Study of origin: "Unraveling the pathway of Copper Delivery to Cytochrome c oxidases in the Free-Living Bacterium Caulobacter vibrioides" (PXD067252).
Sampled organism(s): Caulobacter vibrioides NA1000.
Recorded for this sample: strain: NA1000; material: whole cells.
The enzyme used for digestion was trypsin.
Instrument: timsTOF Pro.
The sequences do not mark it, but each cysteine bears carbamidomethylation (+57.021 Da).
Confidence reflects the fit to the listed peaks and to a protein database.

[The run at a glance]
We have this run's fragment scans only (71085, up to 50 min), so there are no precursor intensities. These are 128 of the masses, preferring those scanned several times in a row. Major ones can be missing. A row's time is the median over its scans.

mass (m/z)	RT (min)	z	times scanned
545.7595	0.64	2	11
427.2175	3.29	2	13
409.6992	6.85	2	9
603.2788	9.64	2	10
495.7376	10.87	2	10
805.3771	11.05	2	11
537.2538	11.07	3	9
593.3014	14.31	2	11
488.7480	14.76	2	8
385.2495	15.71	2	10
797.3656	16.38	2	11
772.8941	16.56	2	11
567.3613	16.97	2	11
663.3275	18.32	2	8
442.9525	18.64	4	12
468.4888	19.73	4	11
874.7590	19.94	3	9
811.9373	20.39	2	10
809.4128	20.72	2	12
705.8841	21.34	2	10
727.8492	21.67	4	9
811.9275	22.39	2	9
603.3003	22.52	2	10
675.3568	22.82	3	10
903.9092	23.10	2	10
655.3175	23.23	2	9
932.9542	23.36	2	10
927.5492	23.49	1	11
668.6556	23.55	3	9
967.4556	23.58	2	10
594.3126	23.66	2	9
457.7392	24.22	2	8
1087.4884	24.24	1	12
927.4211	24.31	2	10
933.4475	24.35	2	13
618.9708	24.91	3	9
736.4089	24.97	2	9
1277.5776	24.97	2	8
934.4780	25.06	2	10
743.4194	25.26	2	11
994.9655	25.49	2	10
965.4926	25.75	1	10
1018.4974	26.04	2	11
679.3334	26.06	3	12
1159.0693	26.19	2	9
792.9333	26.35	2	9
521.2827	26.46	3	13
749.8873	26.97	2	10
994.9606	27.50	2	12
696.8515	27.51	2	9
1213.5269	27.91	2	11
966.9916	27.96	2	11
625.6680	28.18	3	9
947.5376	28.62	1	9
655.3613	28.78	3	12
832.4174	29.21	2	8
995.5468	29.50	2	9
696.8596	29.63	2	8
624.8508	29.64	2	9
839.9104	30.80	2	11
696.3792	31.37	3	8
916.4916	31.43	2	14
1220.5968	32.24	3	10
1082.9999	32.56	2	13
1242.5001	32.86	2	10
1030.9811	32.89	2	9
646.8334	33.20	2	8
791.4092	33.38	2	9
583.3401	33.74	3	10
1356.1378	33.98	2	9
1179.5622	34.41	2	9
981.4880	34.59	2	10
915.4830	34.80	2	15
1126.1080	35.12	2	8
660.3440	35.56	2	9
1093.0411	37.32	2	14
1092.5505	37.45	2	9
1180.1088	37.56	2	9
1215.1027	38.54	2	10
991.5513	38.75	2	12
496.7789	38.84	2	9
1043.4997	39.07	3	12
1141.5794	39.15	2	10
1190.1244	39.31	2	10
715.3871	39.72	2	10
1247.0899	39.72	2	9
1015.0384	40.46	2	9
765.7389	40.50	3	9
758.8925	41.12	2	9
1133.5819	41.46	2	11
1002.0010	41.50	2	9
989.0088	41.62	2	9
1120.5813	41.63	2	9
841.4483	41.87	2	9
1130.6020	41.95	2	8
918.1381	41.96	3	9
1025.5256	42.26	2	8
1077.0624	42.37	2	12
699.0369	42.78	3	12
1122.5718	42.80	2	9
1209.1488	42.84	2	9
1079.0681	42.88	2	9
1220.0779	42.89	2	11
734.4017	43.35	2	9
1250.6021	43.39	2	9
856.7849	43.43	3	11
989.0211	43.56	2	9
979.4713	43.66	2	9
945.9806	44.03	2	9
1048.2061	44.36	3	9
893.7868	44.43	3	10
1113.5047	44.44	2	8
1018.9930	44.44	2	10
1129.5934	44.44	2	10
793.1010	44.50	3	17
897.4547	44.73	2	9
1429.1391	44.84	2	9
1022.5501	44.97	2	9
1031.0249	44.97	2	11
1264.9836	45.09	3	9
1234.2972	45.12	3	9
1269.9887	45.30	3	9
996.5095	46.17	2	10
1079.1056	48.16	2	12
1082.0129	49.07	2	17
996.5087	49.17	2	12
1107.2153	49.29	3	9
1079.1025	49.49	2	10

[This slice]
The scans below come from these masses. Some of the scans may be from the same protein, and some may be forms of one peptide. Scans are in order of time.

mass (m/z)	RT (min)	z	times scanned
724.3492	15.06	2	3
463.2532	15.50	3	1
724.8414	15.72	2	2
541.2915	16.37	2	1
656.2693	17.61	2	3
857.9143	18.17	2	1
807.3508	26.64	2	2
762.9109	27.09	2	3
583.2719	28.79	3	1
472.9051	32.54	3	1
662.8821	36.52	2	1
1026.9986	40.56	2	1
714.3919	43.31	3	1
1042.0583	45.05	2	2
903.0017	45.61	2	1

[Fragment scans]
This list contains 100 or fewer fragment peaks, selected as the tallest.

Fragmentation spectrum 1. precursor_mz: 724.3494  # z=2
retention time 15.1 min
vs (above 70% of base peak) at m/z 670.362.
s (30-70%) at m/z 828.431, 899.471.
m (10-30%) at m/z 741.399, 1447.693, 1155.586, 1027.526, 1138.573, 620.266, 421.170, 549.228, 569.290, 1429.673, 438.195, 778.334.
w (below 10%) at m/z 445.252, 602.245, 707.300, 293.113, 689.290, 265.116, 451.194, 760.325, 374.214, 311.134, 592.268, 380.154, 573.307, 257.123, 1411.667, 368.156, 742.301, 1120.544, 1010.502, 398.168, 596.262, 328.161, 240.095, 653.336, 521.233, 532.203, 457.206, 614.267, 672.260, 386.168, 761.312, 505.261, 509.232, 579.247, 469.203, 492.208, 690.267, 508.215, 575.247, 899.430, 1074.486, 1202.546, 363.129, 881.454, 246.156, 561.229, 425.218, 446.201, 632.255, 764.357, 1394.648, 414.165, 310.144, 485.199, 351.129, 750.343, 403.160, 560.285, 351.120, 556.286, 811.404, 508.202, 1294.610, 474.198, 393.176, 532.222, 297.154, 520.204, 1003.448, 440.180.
Shortlist:
1) YEQQASAPQAQAR | 0.99
Protein: Cell division protein FtsZ (ftsZ, B8H080)
Fragment assignments: 246.156 is y2+ | 374.214 is y3+ | 445.252 is y4+ | 573.307 is y5+ | 670.362 is y6+ | 741.399 is y7+ | 828.431 is y8+ | 899.471 is y9+ | 1027.526 is y10+ | 1155.586 is y11+ | 293.113 is b2+ | 421.170 is b3+ | 549.228 is b4+ | 620.266 is b5+ | 707.300 is b6+ | 778.334 is b7+ | 1003.448 is b9+ | 1074.486 is b10+ | 1202.546 is b11+ | 556.286 is y5-NH3+ | 653.336 is y6-NH3+ | 811.404 is y8-NH3+ | 881.454 is y9-H2O+ | 1010.502 is y10-NH3+ | 505.261 is y10-H2O++ | 569.290 is y11-H2O++ | 403.160 is b3-H2O+ | 532.203 is b4-NH3+ | 689.290 is b6-H2O+ | 690.267 is b6-NH3+ | 760.325 is b7-H2O+ | 761.312 is b7-NH3+ | 265.116 is a2+ | 393.176 is a3+ | 521.233 is a4+ | 592.268 is a5+ | 750.343 is a7+ | 1447.693 is p+ | 257.123 is internal QQ | 297.154 is internal APQ | 328.161 is internal QQA | 368.156 is internal EQQ-H2O | 386.168 is internal EQQ | 457.206 is internal EQQA

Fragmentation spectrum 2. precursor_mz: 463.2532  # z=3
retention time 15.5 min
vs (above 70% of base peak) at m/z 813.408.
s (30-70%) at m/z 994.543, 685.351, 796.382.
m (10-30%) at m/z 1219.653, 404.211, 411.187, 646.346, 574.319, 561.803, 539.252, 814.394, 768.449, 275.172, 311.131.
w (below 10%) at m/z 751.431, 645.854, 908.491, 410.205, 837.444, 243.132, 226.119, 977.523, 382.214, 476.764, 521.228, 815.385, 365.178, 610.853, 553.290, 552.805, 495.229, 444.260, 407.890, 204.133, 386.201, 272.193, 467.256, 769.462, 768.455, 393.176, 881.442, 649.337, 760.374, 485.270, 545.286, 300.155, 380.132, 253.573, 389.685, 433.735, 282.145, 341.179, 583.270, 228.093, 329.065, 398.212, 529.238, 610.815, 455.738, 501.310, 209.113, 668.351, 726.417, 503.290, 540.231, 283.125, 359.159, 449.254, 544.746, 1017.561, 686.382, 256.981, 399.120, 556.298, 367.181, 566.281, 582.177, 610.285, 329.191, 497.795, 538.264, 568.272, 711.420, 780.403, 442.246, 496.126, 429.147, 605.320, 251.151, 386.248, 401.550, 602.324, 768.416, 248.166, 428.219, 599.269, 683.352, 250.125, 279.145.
Shortlist:
1) PAPQPEPARPTAR | 0.99
Protein: Cell division protein FtsZ (ftsZ, B8H080)
Fragment assignments: 444.260 is y4+ | 768.449 is y7+ | 449.254 is y8++ | 994.543 is y9+ | 561.803 is y10++ | 1219.653 is y11+ | 645.854 is y12++ | 329.191 is y3-H2O+ | 751.431 is y7-NH3+ | 977.523 is y9-NH3+ | 552.805 is y10-H2O++ | 553.290 is y10-NH3++

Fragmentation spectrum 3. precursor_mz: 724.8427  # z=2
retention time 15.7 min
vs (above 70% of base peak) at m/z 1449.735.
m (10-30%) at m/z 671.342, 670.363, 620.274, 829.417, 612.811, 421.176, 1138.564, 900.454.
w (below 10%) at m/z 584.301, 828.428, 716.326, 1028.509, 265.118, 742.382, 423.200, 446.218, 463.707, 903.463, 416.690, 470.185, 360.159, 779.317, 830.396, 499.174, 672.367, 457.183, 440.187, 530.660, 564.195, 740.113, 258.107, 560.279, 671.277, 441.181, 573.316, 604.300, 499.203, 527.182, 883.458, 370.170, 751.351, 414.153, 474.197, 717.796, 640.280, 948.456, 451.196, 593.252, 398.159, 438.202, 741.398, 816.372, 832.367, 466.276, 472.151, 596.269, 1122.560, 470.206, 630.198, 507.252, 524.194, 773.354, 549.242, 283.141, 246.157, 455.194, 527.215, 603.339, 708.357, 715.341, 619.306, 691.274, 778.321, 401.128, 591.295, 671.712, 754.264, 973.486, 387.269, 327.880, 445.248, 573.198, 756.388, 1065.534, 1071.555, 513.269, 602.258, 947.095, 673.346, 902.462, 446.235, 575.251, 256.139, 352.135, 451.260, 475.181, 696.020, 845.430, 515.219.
Shortlist:
1) YEQQASAPQAQ[Deamidated]AR | 0.30
2) YEQQASAPQ[Deamidated]AQAR | 0.20
Protein: Cell division protein FtsZ (ftsZ, B8H080), if the peptide is right
Fragment assignments (top candidate): 246.157 is y2+ | 446.235 is y4+ | 671.342 is y6+ | 742.382 is y7+ | 829.417 is y8+ | 900.454 is y9+ | 1028.509 is y10+ | 421.176 is b3+ | 620.274 is b5+ | 1138.564 is y11-H2O+ | 602.258 is b5-H2O+ | 265.118 is a2+ | 716.326 is p-NH3++

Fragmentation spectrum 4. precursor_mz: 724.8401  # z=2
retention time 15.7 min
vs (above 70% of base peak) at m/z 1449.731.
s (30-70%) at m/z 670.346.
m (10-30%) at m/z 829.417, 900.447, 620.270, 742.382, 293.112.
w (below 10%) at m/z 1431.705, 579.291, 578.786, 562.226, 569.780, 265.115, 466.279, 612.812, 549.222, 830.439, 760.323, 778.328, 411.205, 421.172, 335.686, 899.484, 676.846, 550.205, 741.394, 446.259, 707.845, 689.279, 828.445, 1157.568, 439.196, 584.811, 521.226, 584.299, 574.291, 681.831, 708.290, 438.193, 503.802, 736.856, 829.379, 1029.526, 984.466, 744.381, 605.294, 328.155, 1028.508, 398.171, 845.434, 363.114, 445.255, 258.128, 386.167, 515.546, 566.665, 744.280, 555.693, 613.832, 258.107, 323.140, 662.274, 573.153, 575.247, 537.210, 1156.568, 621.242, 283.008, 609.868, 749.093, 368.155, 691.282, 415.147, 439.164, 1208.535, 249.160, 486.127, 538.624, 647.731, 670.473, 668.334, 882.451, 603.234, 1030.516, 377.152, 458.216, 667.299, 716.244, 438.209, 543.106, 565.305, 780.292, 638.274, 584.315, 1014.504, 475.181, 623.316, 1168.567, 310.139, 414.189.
Against scan 1, the neutral mass is about 0.98 Da heavier. Recurring here: that scan's b2+, b3+, b4+, b5+, b7+ and y4+. Shifted by that mass: scan 1's y5+ to 574.291, y7+ to 742.382, y8+ to 829.417, y9+ to 900.447, y10+ to 1028.508.
Shortlist:
1) YEQQASAPQ[Deamidated]AQAR | 0.85
2) YEQQASAPQAQ[Deamidated]AR | 0.15
Protein: Cell division protein FtsZ (ftsZ, B8H080)
Fragment assignments (top candidate): 445.255 is y4+ | 574.291 is y5+ | 742.382 is y7+ | 829.417 is y8+ | 900.447 is y9+ | 1028.508 is y10+ | 1156.568 is y11+ | 578.786 is y11++ | 293.112 is b2+ | 421.172 is b3+ | 549.222 is b4+ | 620.270 is b5+ | 778.328 is b7+ | 882.451 is y9-H2O+ | 569.780 is y11-H2O++ | 603.234 is b5-NH3+ | 689.279 is b6-H2O+ | 760.323 is b7-H2O+ | 265.115 is a2+ | 368.155 is internal EQQ-H2O | 386.167 is internal EQQ | 579.291 is y11++ iso1

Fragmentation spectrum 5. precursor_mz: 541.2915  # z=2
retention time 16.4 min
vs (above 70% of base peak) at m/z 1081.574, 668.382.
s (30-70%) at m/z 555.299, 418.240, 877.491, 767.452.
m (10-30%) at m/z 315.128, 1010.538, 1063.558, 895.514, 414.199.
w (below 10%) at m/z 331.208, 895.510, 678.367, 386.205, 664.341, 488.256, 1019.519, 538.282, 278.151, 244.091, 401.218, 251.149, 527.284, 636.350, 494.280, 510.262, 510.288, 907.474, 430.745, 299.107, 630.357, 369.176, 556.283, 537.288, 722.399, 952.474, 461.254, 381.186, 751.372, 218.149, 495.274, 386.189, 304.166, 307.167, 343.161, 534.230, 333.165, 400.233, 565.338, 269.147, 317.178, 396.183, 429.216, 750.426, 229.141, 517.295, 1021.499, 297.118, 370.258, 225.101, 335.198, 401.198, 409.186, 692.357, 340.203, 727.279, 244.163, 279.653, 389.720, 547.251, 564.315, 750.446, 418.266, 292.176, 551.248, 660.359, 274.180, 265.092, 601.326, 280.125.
Shortlist:
1) ADQVLHSGVR | 0.99
Protein: Cell division protein FtsZ (ftsZ, B8H080)
Fragment assignments: 331.208 is y3+ | 418.240 is y4+ | 555.299 is y5+ | 278.151 is y5++ | 668.382 is y6+ | 767.452 is y7+ | 895.510 is y8+ | 1010.538 is y9+ | 315.128 is b3+ | 414.199 is b4+ | 527.284 is b5+ | 664.341 is b6+ | 751.372 is b7+ | 400.233 is y4-H2O+ | 401.218 is y4-NH3+ | 537.288 is y5-H2O+ | 269.147 is y5-H2O++ | 750.426 is y7-NH3+ | 877.491 is y8-H2O+ | 297.118 is b3-H2O+ | 396.183 is b4-H2O+ | 386.205 is a4+ | 636.350 is a6+ | 1081.574 is p+ | 244.091 is internal DQ | 251.149 is internal LH | 343.161 is internal DQV | 381.186 is internal HSGV

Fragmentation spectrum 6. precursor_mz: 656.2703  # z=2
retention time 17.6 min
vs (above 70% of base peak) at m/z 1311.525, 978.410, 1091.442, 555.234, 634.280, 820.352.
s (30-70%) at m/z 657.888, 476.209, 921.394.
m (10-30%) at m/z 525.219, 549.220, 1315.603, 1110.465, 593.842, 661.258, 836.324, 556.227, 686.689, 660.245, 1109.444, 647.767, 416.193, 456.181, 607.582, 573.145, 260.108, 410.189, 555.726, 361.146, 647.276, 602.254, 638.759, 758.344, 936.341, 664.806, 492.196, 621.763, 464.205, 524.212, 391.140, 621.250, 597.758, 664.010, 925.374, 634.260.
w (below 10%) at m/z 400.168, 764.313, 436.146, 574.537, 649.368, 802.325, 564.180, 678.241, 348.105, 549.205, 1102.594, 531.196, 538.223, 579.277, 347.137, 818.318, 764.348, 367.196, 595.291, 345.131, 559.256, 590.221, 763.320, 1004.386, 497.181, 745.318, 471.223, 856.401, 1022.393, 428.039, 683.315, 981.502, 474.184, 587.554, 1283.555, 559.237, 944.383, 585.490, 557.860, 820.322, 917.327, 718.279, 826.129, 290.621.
Shortlist:
1) AMMGTGEGTGEDR | 0.99
Protein: Cell division protein FtsZ (ftsZ, B8H080)
Fragment assignments: 476.209 is y4+ | 634.280 is y6+ | 763.320 is y7+ | 820.352 is y8+ | 921.394 is y9+ | 978.410 is y10+ | 1109.444 is y11+ | 555.234 is y11++ | 391.140 is b4+ | 492.196 is b5+ | 549.220 is b6+ | 836.324 is b9+ | 1022.393 is b11+ | 559.256 is y5-H2O+ | 745.318 is y7-H2O+ | 802.325 is y8-H2O+ | 1091.442 is y11-H2O+ | 474.184 is b5-H2O+ | 531.196 is b6-H2O+ | 660.245 is b7-H2O+ | 818.318 is b9-H2O+ | 1004.386 is b11-H2O+ | 647.276 is p-H2O++ | 647.767 is p-NH3++ | 1311.525 is p+ | 347.137 is internal MGTG

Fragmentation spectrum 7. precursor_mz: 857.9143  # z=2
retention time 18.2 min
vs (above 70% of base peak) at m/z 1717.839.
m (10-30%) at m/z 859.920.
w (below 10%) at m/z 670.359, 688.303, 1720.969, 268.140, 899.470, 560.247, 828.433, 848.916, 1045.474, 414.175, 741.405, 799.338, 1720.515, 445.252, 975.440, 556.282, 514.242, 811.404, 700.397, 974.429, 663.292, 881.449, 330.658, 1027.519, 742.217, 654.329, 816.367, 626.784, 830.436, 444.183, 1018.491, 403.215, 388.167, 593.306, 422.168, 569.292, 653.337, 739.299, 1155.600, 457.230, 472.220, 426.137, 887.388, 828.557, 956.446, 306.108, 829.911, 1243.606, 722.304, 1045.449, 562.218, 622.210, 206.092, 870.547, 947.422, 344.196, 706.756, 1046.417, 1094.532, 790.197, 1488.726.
Relative to scan 1, the neutral mass is about 267.13 Da heavier. Shared peaks include scan 1's y4+, y6+, y7+, y8+, y9+, y10+ and y11+. Moved by the same mass: that scan's b2+ to 560.247 (b4+ here), b3+ to 688.303 (b5+ here), b4+ to 816.367 (b6+ here), b5+ to 887.388 (b7+ here), b6+ to 974.429 (b8+ here).
Shortlist:
1) [Gln->pyro-Glu]-QRYEQQASAPQAQAR | 0.99
Protein: Cell division protein FtsZ (ftsZ, B8H080)
Fragment assignments: 445.252 is y4+ | 670.359 is y6+ | 741.405 is y7+ | 828.433 is y8+ | 899.470 is y9+ | 1027.519 is y10+ | 1155.600 is y11+ | 268.140 is b2+ | 560.247 is b4+ | 688.303 is b5+ | 816.367 is b6+ | 887.388 is b7+ | 974.429 is b8+ | 1045.474 is b9+ | 556.282 is y5-NH3+ | 653.337 is y6-NH3+ | 811.404 is y8-NH3+ | 881.449 is y9-H2O+ | 569.292 is y11-H2O++ | 414.175 is b3-NH3+ | 799.338 is b6-NH3+ | 514.242 is b9-H2O++ | 626.784 is b11-H2O++ | 403.215 is a3+ | 848.916 is p-H2O++

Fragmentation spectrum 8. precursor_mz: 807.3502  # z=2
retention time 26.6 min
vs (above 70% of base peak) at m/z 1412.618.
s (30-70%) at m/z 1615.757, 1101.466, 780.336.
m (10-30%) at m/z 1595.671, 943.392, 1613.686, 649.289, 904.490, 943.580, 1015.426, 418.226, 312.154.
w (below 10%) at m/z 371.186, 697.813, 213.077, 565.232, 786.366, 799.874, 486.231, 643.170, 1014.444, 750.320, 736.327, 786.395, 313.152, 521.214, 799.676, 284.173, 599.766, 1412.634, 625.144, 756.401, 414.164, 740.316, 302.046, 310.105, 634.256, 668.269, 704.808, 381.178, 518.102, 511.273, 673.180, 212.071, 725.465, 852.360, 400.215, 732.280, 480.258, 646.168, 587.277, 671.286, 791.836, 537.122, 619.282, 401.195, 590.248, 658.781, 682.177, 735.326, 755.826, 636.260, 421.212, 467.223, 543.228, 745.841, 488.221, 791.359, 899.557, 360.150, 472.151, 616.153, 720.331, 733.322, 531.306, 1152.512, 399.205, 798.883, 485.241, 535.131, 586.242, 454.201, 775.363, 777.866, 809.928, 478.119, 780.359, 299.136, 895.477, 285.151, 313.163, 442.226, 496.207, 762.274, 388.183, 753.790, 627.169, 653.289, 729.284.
Shortlist:
1) NSPDVSAYMYSDHK | 0.99
Protein: Acetyltransferase flmH (flmH, A0A0H3C854)
Fragment assignments: 284.173 is y2+ | 399.205 is y3+ | 486.231 is y4+ | 649.289 is y5+ | 780.336 is y6+ | 943.392 is y7+ | 1014.444 is y8+ | 1101.466 is y9+ | 1412.618 is y12+ | 750.320 is y13++ | 299.136 is b3+ | 414.164 is b4+ | 697.813 is y12-H2O++ | 496.207 is b5-NH3+ | 653.289 is b7-H2O+ | 1613.686 is p+ | 312.154 is internal PDV | 421.212 is internal VSAY

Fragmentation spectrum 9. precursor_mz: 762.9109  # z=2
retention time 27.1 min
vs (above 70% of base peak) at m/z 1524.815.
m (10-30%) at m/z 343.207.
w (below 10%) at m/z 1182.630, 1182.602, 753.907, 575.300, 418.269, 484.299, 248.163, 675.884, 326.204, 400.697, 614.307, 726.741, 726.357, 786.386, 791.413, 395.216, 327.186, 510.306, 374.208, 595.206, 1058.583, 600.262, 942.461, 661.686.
Shortlist:
1) EVLQLAAGERDPAR | 0.60
Protein: tRNA 5-methylaminomethyl-2-thiouridine biosynthesis bifunctional protein MnmC (mnmC, Q9AA58), if the peptide is right
Fragment assignments: 343.207 is y3+ | 400.697 is y7++ | 942.461 is y9+ | 1182.602 is b11+ | 726.357 is y6-NH3+ | 753.907 is p-H2O++ | 1524.815 is p+

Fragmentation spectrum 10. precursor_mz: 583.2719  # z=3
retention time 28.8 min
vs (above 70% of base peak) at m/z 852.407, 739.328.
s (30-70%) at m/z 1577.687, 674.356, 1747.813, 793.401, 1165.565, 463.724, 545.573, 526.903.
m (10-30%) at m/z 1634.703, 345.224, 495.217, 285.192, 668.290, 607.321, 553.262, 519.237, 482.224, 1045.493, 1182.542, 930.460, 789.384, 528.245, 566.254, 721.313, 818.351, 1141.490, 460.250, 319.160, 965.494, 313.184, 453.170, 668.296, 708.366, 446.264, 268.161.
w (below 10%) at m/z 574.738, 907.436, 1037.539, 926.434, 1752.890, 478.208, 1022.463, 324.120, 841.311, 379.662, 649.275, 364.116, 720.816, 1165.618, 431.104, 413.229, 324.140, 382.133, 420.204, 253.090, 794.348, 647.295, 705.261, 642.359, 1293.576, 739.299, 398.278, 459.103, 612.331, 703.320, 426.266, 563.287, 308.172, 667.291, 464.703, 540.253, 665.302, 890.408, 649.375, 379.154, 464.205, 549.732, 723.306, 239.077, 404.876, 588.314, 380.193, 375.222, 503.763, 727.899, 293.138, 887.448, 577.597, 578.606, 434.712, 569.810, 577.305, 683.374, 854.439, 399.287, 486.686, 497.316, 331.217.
Shortlist:
1) IGHEEHDHWFDVAR | 0.99
Protein: Acetyltransferase flmH (flmH, A0A0H3C854)
Fragment assignments: 345.224 is y3+ | 460.250 is y4+ | 607.321 is y5+ | 793.401 is y6+ | 930.460 is y7+ | 1045.493 is y8+ | 1182.542 is y9+ | 720.816 is y11++ | 1577.687 is y12+ | 1634.703 is y13+ | 545.573 is y13+++ | 308.172 is b3+ | 566.254 is b5+ | 703.320 is b6+ | 818.351 is b7+ | 478.208 is b8++ | 1141.490 is b9+ | 1293.576 is y10-H2O+ | 647.295 is y10-H2O++ | 577.597 is p-NH3+++ | 382.133 is internal EHD | 453.170 is internal GHEE
Probably co-isolated: AGAILADAYDGK (2+, m/z 582.80): 319.160 is y3+ | 482.224 is y4+ | 553.262 is y5+ | 668.290 is y6+ | 683.374 is b8+ | 739.328 is y7+ | 852.407 is y8+ | 965.494 is y9+

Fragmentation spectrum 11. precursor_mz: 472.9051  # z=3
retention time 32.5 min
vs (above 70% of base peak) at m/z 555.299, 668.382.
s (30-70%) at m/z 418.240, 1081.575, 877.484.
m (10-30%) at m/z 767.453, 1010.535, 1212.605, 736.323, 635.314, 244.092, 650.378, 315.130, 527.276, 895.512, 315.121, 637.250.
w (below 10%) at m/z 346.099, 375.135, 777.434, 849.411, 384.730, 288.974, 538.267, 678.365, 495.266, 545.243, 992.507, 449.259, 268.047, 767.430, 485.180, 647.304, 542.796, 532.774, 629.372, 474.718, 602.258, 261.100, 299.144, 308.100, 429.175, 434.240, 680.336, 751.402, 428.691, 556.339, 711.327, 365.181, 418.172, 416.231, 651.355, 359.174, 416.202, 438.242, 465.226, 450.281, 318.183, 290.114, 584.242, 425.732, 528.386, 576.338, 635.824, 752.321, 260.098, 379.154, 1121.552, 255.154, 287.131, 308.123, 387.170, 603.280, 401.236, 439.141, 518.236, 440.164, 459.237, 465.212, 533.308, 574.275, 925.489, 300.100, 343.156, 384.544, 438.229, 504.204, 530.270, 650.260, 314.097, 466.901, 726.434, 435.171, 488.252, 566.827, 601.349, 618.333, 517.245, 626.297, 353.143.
Relative to scan 5, this peptide measures about 335.13 Da heavier. Shared peaks include scan 5's y4+, y5+, y6+, y7+, y8+ and y9+. Shifted by that mass: that scan's b3+ to 650.260 (b6+ here).
Shortlist:
1) FGMADQVLHSGVR | 0.99
Protein: Cell division protein FtsZ (ftsZ, B8H080)
Fragment assignments: 418.240 is y4+ | 555.299 is y5+ | 668.382 is y6+ | 767.453 is y7+ | 895.512 is y8+ | 1010.535 is y9+ | 1081.575 is y10+ | 1212.605 is y11+ | 635.314 is y12++ | 650.260 is b6+ | 538.267 is y5-NH3+ | 650.378 is y6-H2O+ | 651.355 is y6-NH3+ | 532.774 is y10-NH3++ | 466.901 is p-H2O+++ | 244.092 is internal DQ | 315.130 is internal ADQ | 375.135 is internal GMAD

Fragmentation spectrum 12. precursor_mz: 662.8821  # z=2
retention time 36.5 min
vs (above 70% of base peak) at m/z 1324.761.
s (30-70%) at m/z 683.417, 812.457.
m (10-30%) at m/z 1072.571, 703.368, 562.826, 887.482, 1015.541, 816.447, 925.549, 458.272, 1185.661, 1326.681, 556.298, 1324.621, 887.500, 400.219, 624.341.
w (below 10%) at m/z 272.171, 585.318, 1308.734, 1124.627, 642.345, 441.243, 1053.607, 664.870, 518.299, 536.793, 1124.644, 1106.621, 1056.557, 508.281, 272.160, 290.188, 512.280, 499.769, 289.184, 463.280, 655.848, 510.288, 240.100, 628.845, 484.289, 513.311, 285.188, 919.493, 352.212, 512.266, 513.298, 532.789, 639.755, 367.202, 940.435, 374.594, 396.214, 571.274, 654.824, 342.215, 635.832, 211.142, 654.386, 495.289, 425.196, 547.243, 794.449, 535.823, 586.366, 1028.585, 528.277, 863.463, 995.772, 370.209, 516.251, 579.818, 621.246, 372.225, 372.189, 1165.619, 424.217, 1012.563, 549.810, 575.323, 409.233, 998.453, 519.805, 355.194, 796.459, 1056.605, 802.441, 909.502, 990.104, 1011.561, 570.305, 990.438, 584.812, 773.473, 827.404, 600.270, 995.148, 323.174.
Shortlist:
1) SIAQIEPKPVSR | 0.99
Protein: Cell division protein FtsZ (ftsZ, B8H080)
Fragment assignments: 458.272 is y4+ | 586.366 is y5+ | 683.417 is y6+ | 342.215 is y6++ | 812.457 is y7+ | 925.549 is y8+ | 463.280 is y8++ | 1053.607 is y9+ | 1124.644 is y10+ | 562.826 is y10++ | 272.160 is b3+ | 400.219 is b4+ | 513.298 is b5+ | 642.345 is b6+ | 441.243 is y4-NH3+ | 794.449 is y7-H2O+ | 518.299 is y9-H2O++ | 1106.621 is y10-H2O+ | 495.289 is b5-H2O+ | 624.341 is b6-H2O+ | 372.225 is a4+ | 1324.761 is p+

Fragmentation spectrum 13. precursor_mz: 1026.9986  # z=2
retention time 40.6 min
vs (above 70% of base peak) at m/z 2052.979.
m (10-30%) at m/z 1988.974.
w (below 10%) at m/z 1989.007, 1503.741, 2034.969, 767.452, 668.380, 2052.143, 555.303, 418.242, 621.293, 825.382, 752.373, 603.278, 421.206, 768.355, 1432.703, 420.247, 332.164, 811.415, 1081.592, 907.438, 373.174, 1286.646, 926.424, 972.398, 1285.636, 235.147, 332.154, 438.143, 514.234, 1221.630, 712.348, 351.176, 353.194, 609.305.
Compared with scan 11, this peptide measures about 636.29 Da heavier. Shared peaks include scan 11's y4+, y5+, y6+, y7+ and y10+.
Shortlist:
1) TTFAEAFGM[Oxidation]ADQVLHSGVR | 0.99
Protein: Cell division protein FtsZ (ftsZ, B8H080)
Fragment assignments: 418.242 is y4+ | 555.303 is y5+ | 668.380 is y6+ | 767.452 is y7+ | 1081.592 is y10+ | 1285.636 is y12+ | 1432.703 is y13+ | 1503.741 is y14+ | 752.373 is y14++ | 421.206 is b4+ | 621.293 is b6+ | 768.355 is b7+ | 825.382 is b8+ | 972.398 is b9+ | 1221.630 is y12-CH4SO+ | 332.164 is b3-H2O+ | 603.278 is b6-H2O+ | 2052.979 is p+ | 1286.646 is y12+ iso1

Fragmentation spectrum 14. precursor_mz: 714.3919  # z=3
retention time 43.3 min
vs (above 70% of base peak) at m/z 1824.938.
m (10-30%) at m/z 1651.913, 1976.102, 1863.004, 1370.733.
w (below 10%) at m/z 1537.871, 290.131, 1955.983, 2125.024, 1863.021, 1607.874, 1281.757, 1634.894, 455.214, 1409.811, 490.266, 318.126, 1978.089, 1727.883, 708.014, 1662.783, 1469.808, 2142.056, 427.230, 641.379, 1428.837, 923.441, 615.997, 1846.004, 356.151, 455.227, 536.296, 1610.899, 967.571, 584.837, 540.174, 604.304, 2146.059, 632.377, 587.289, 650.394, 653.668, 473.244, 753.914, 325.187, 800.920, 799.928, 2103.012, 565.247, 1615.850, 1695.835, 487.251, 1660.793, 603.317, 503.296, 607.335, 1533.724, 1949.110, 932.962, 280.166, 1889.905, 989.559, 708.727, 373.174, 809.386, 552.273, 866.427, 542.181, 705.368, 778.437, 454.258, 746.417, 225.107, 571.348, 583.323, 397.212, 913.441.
Shortlist:
1) VRLDKEVQSLIQQNPNLF | 0.90
Protein: YnbE-like lipoprotein (CCNA_03666, A0A0H3CDP7)
Fragment assignments: 490.266 is y4+ | 604.304 is y5+ | 584.837 is b10++ | 1281.757 is b11+ | 641.379 is b11++ | 1409.811 is b12+ | 1537.871 is b13+ | 1651.913 is b14+ | 1863.004 is b16+ | 1976.102 is b17+ | 473.244 is y4-NH3+ | 587.289 is y5-NH3+ | 632.377 is b11-H2O++ | 1634.894 is b14-NH3+ | 708.727 is p-NH3+++ | 325.187 is internal PNL | 373.174 is internal DKE

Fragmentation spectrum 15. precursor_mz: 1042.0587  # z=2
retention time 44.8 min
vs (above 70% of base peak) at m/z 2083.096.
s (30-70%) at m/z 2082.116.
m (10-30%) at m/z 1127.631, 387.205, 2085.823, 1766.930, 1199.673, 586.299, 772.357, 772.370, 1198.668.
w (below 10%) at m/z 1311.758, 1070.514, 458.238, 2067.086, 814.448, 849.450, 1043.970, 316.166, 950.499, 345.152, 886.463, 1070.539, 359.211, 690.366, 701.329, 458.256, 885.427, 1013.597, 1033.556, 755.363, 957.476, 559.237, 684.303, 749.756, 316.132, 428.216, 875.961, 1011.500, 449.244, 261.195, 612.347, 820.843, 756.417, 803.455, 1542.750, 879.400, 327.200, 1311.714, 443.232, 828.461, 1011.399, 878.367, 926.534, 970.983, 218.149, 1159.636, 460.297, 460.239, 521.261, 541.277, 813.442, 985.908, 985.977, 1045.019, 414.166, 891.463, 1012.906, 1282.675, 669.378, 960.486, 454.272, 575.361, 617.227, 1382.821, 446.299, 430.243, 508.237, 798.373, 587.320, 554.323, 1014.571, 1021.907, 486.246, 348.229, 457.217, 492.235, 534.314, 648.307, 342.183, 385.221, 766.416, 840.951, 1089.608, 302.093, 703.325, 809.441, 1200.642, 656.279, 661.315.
Shortlist:
1) ALMAAQN[Deamidated]AIANPLLDEVSLK | 0.98
Protein: Cell division protein FtsZ (ftsZ, B8H080)
Fragment assignments: 446.299 is y4+ | 690.366 is y6+ | 803.455 is y7+ | 1013.597 is y9+ | 1127.631 is y10+ | 1198.668 is y11+ | 1311.758 is y12+ | 813.442 is y15++ | 316.166 is b3+ | 387.205 is b4+ | 458.238 is b5+ | 586.299 is b6+ | 701.329 is b7+ | 772.370 is b8+ | 1070.539 is b11+ | 875.961 is y17-NH3++ | 684.303 is b7-NH3+ | 359.211 is a4+ | 1033.556 is p-NH3++ | 428.216 is internal QN[Deamidated]AI | 1199.673 is y11+ iso1

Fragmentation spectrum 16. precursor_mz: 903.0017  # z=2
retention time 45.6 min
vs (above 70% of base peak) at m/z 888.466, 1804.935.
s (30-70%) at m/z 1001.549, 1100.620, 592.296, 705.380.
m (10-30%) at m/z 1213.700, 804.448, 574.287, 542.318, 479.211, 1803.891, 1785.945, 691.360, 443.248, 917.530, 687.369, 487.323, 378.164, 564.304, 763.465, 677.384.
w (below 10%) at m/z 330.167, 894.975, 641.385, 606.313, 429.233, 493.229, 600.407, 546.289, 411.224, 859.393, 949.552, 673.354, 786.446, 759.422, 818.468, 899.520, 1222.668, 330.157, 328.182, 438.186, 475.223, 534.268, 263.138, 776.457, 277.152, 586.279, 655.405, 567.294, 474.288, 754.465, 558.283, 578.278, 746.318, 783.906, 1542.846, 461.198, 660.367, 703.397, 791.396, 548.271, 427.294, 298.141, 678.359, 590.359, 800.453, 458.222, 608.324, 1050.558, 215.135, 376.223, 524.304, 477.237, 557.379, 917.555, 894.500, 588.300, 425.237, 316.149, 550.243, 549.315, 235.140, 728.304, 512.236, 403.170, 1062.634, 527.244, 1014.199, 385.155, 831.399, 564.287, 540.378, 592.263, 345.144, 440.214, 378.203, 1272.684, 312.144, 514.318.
Shortlist:
1) YVDTLIVIPNQNLFR | 0.99
Protein: Cell division protein FtsZ (ftsZ, B8H080)
Fragment assignments: 549.315 is y4+ | 888.466 is y7+ | 1001.549 is y8+ | 1100.620 is y9+ | 1213.700 is y10+ | 1542.846 is y13+ | 263.138 is b2+ | 378.164 is b3+ | 479.211 is b4+ | 592.296 is b5+ | 705.380 is b6+ | 804.448 is b7+ | 917.530 is b8+ | 461.198 is b4-H2O+ | 574.287 is b5-H2O+ | 687.369 is b6-H2O+ | 899.520 is b8-H2O+ | 235.140 is a2+ | 564.304 is a5+ | 677.384 is a6+ | 776.457 is a7+ | 298.141 is internal VDT-H2O | 316.149 is internal VDT | 330.167 is internal DTL | 429.233 is internal VDTL | 443.248 is internal DTLI

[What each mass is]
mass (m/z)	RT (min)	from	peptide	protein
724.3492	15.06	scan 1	YEQQASAPQAQAR	ftsZ
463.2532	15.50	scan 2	PAPQPEPARPTAR	ftsZ
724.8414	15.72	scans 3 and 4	YEQQASAPQ[Deamidated]AQAR (site uncertain)	ftsZ
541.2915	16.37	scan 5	ADQVLHSGVR	ftsZ
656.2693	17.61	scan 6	AMMGTGEGTGEDR	ftsZ
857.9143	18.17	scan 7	[Gln->pyro-Glu]-QRYEQQASAPQAQAR	ftsZ
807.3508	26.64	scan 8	NSPDVSAYMYSDHK	flmH
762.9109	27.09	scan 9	EVLQLAAGERDPAR (uncertain)	mnmC, if the peptide is right
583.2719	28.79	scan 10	IGHEEHDHWFDVAR	flmH
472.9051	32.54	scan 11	FGMADQVLHSGVR	ftsZ
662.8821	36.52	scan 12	SIAQIEPKPVSR	ftsZ
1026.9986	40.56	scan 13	TTFAEAFGM[Oxidation]ADQVLHSGVR	ftsZ
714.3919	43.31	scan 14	VRLDKEVQSLIQQNPNLF	YnbE-like lipoprotein (A0A0H3CDP7)
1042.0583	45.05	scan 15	ALMAAQN[Deamidated]AIANPLLDEVSLK	ftsZ
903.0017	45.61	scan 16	YVDTLIVIPNQNLFR	ftsZ

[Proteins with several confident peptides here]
- Scans 1, 2, 4, 5, 6, 7, 11, 12, 13, 15 and 16: 10 peptides of Cell division protein FtsZ (ftsZ, B8H080). These scans cover residues 160-174, 180-198, 227-259, 323-334, 348-360 and 460-474 of its 508 residues. Scan 3 may belong here too.
- Scans 8 and 10: 2 peptides of Acetyltransferase flmH (flmH, A0A0H3C854). These scans cover residues 22-49 of its 193 residues.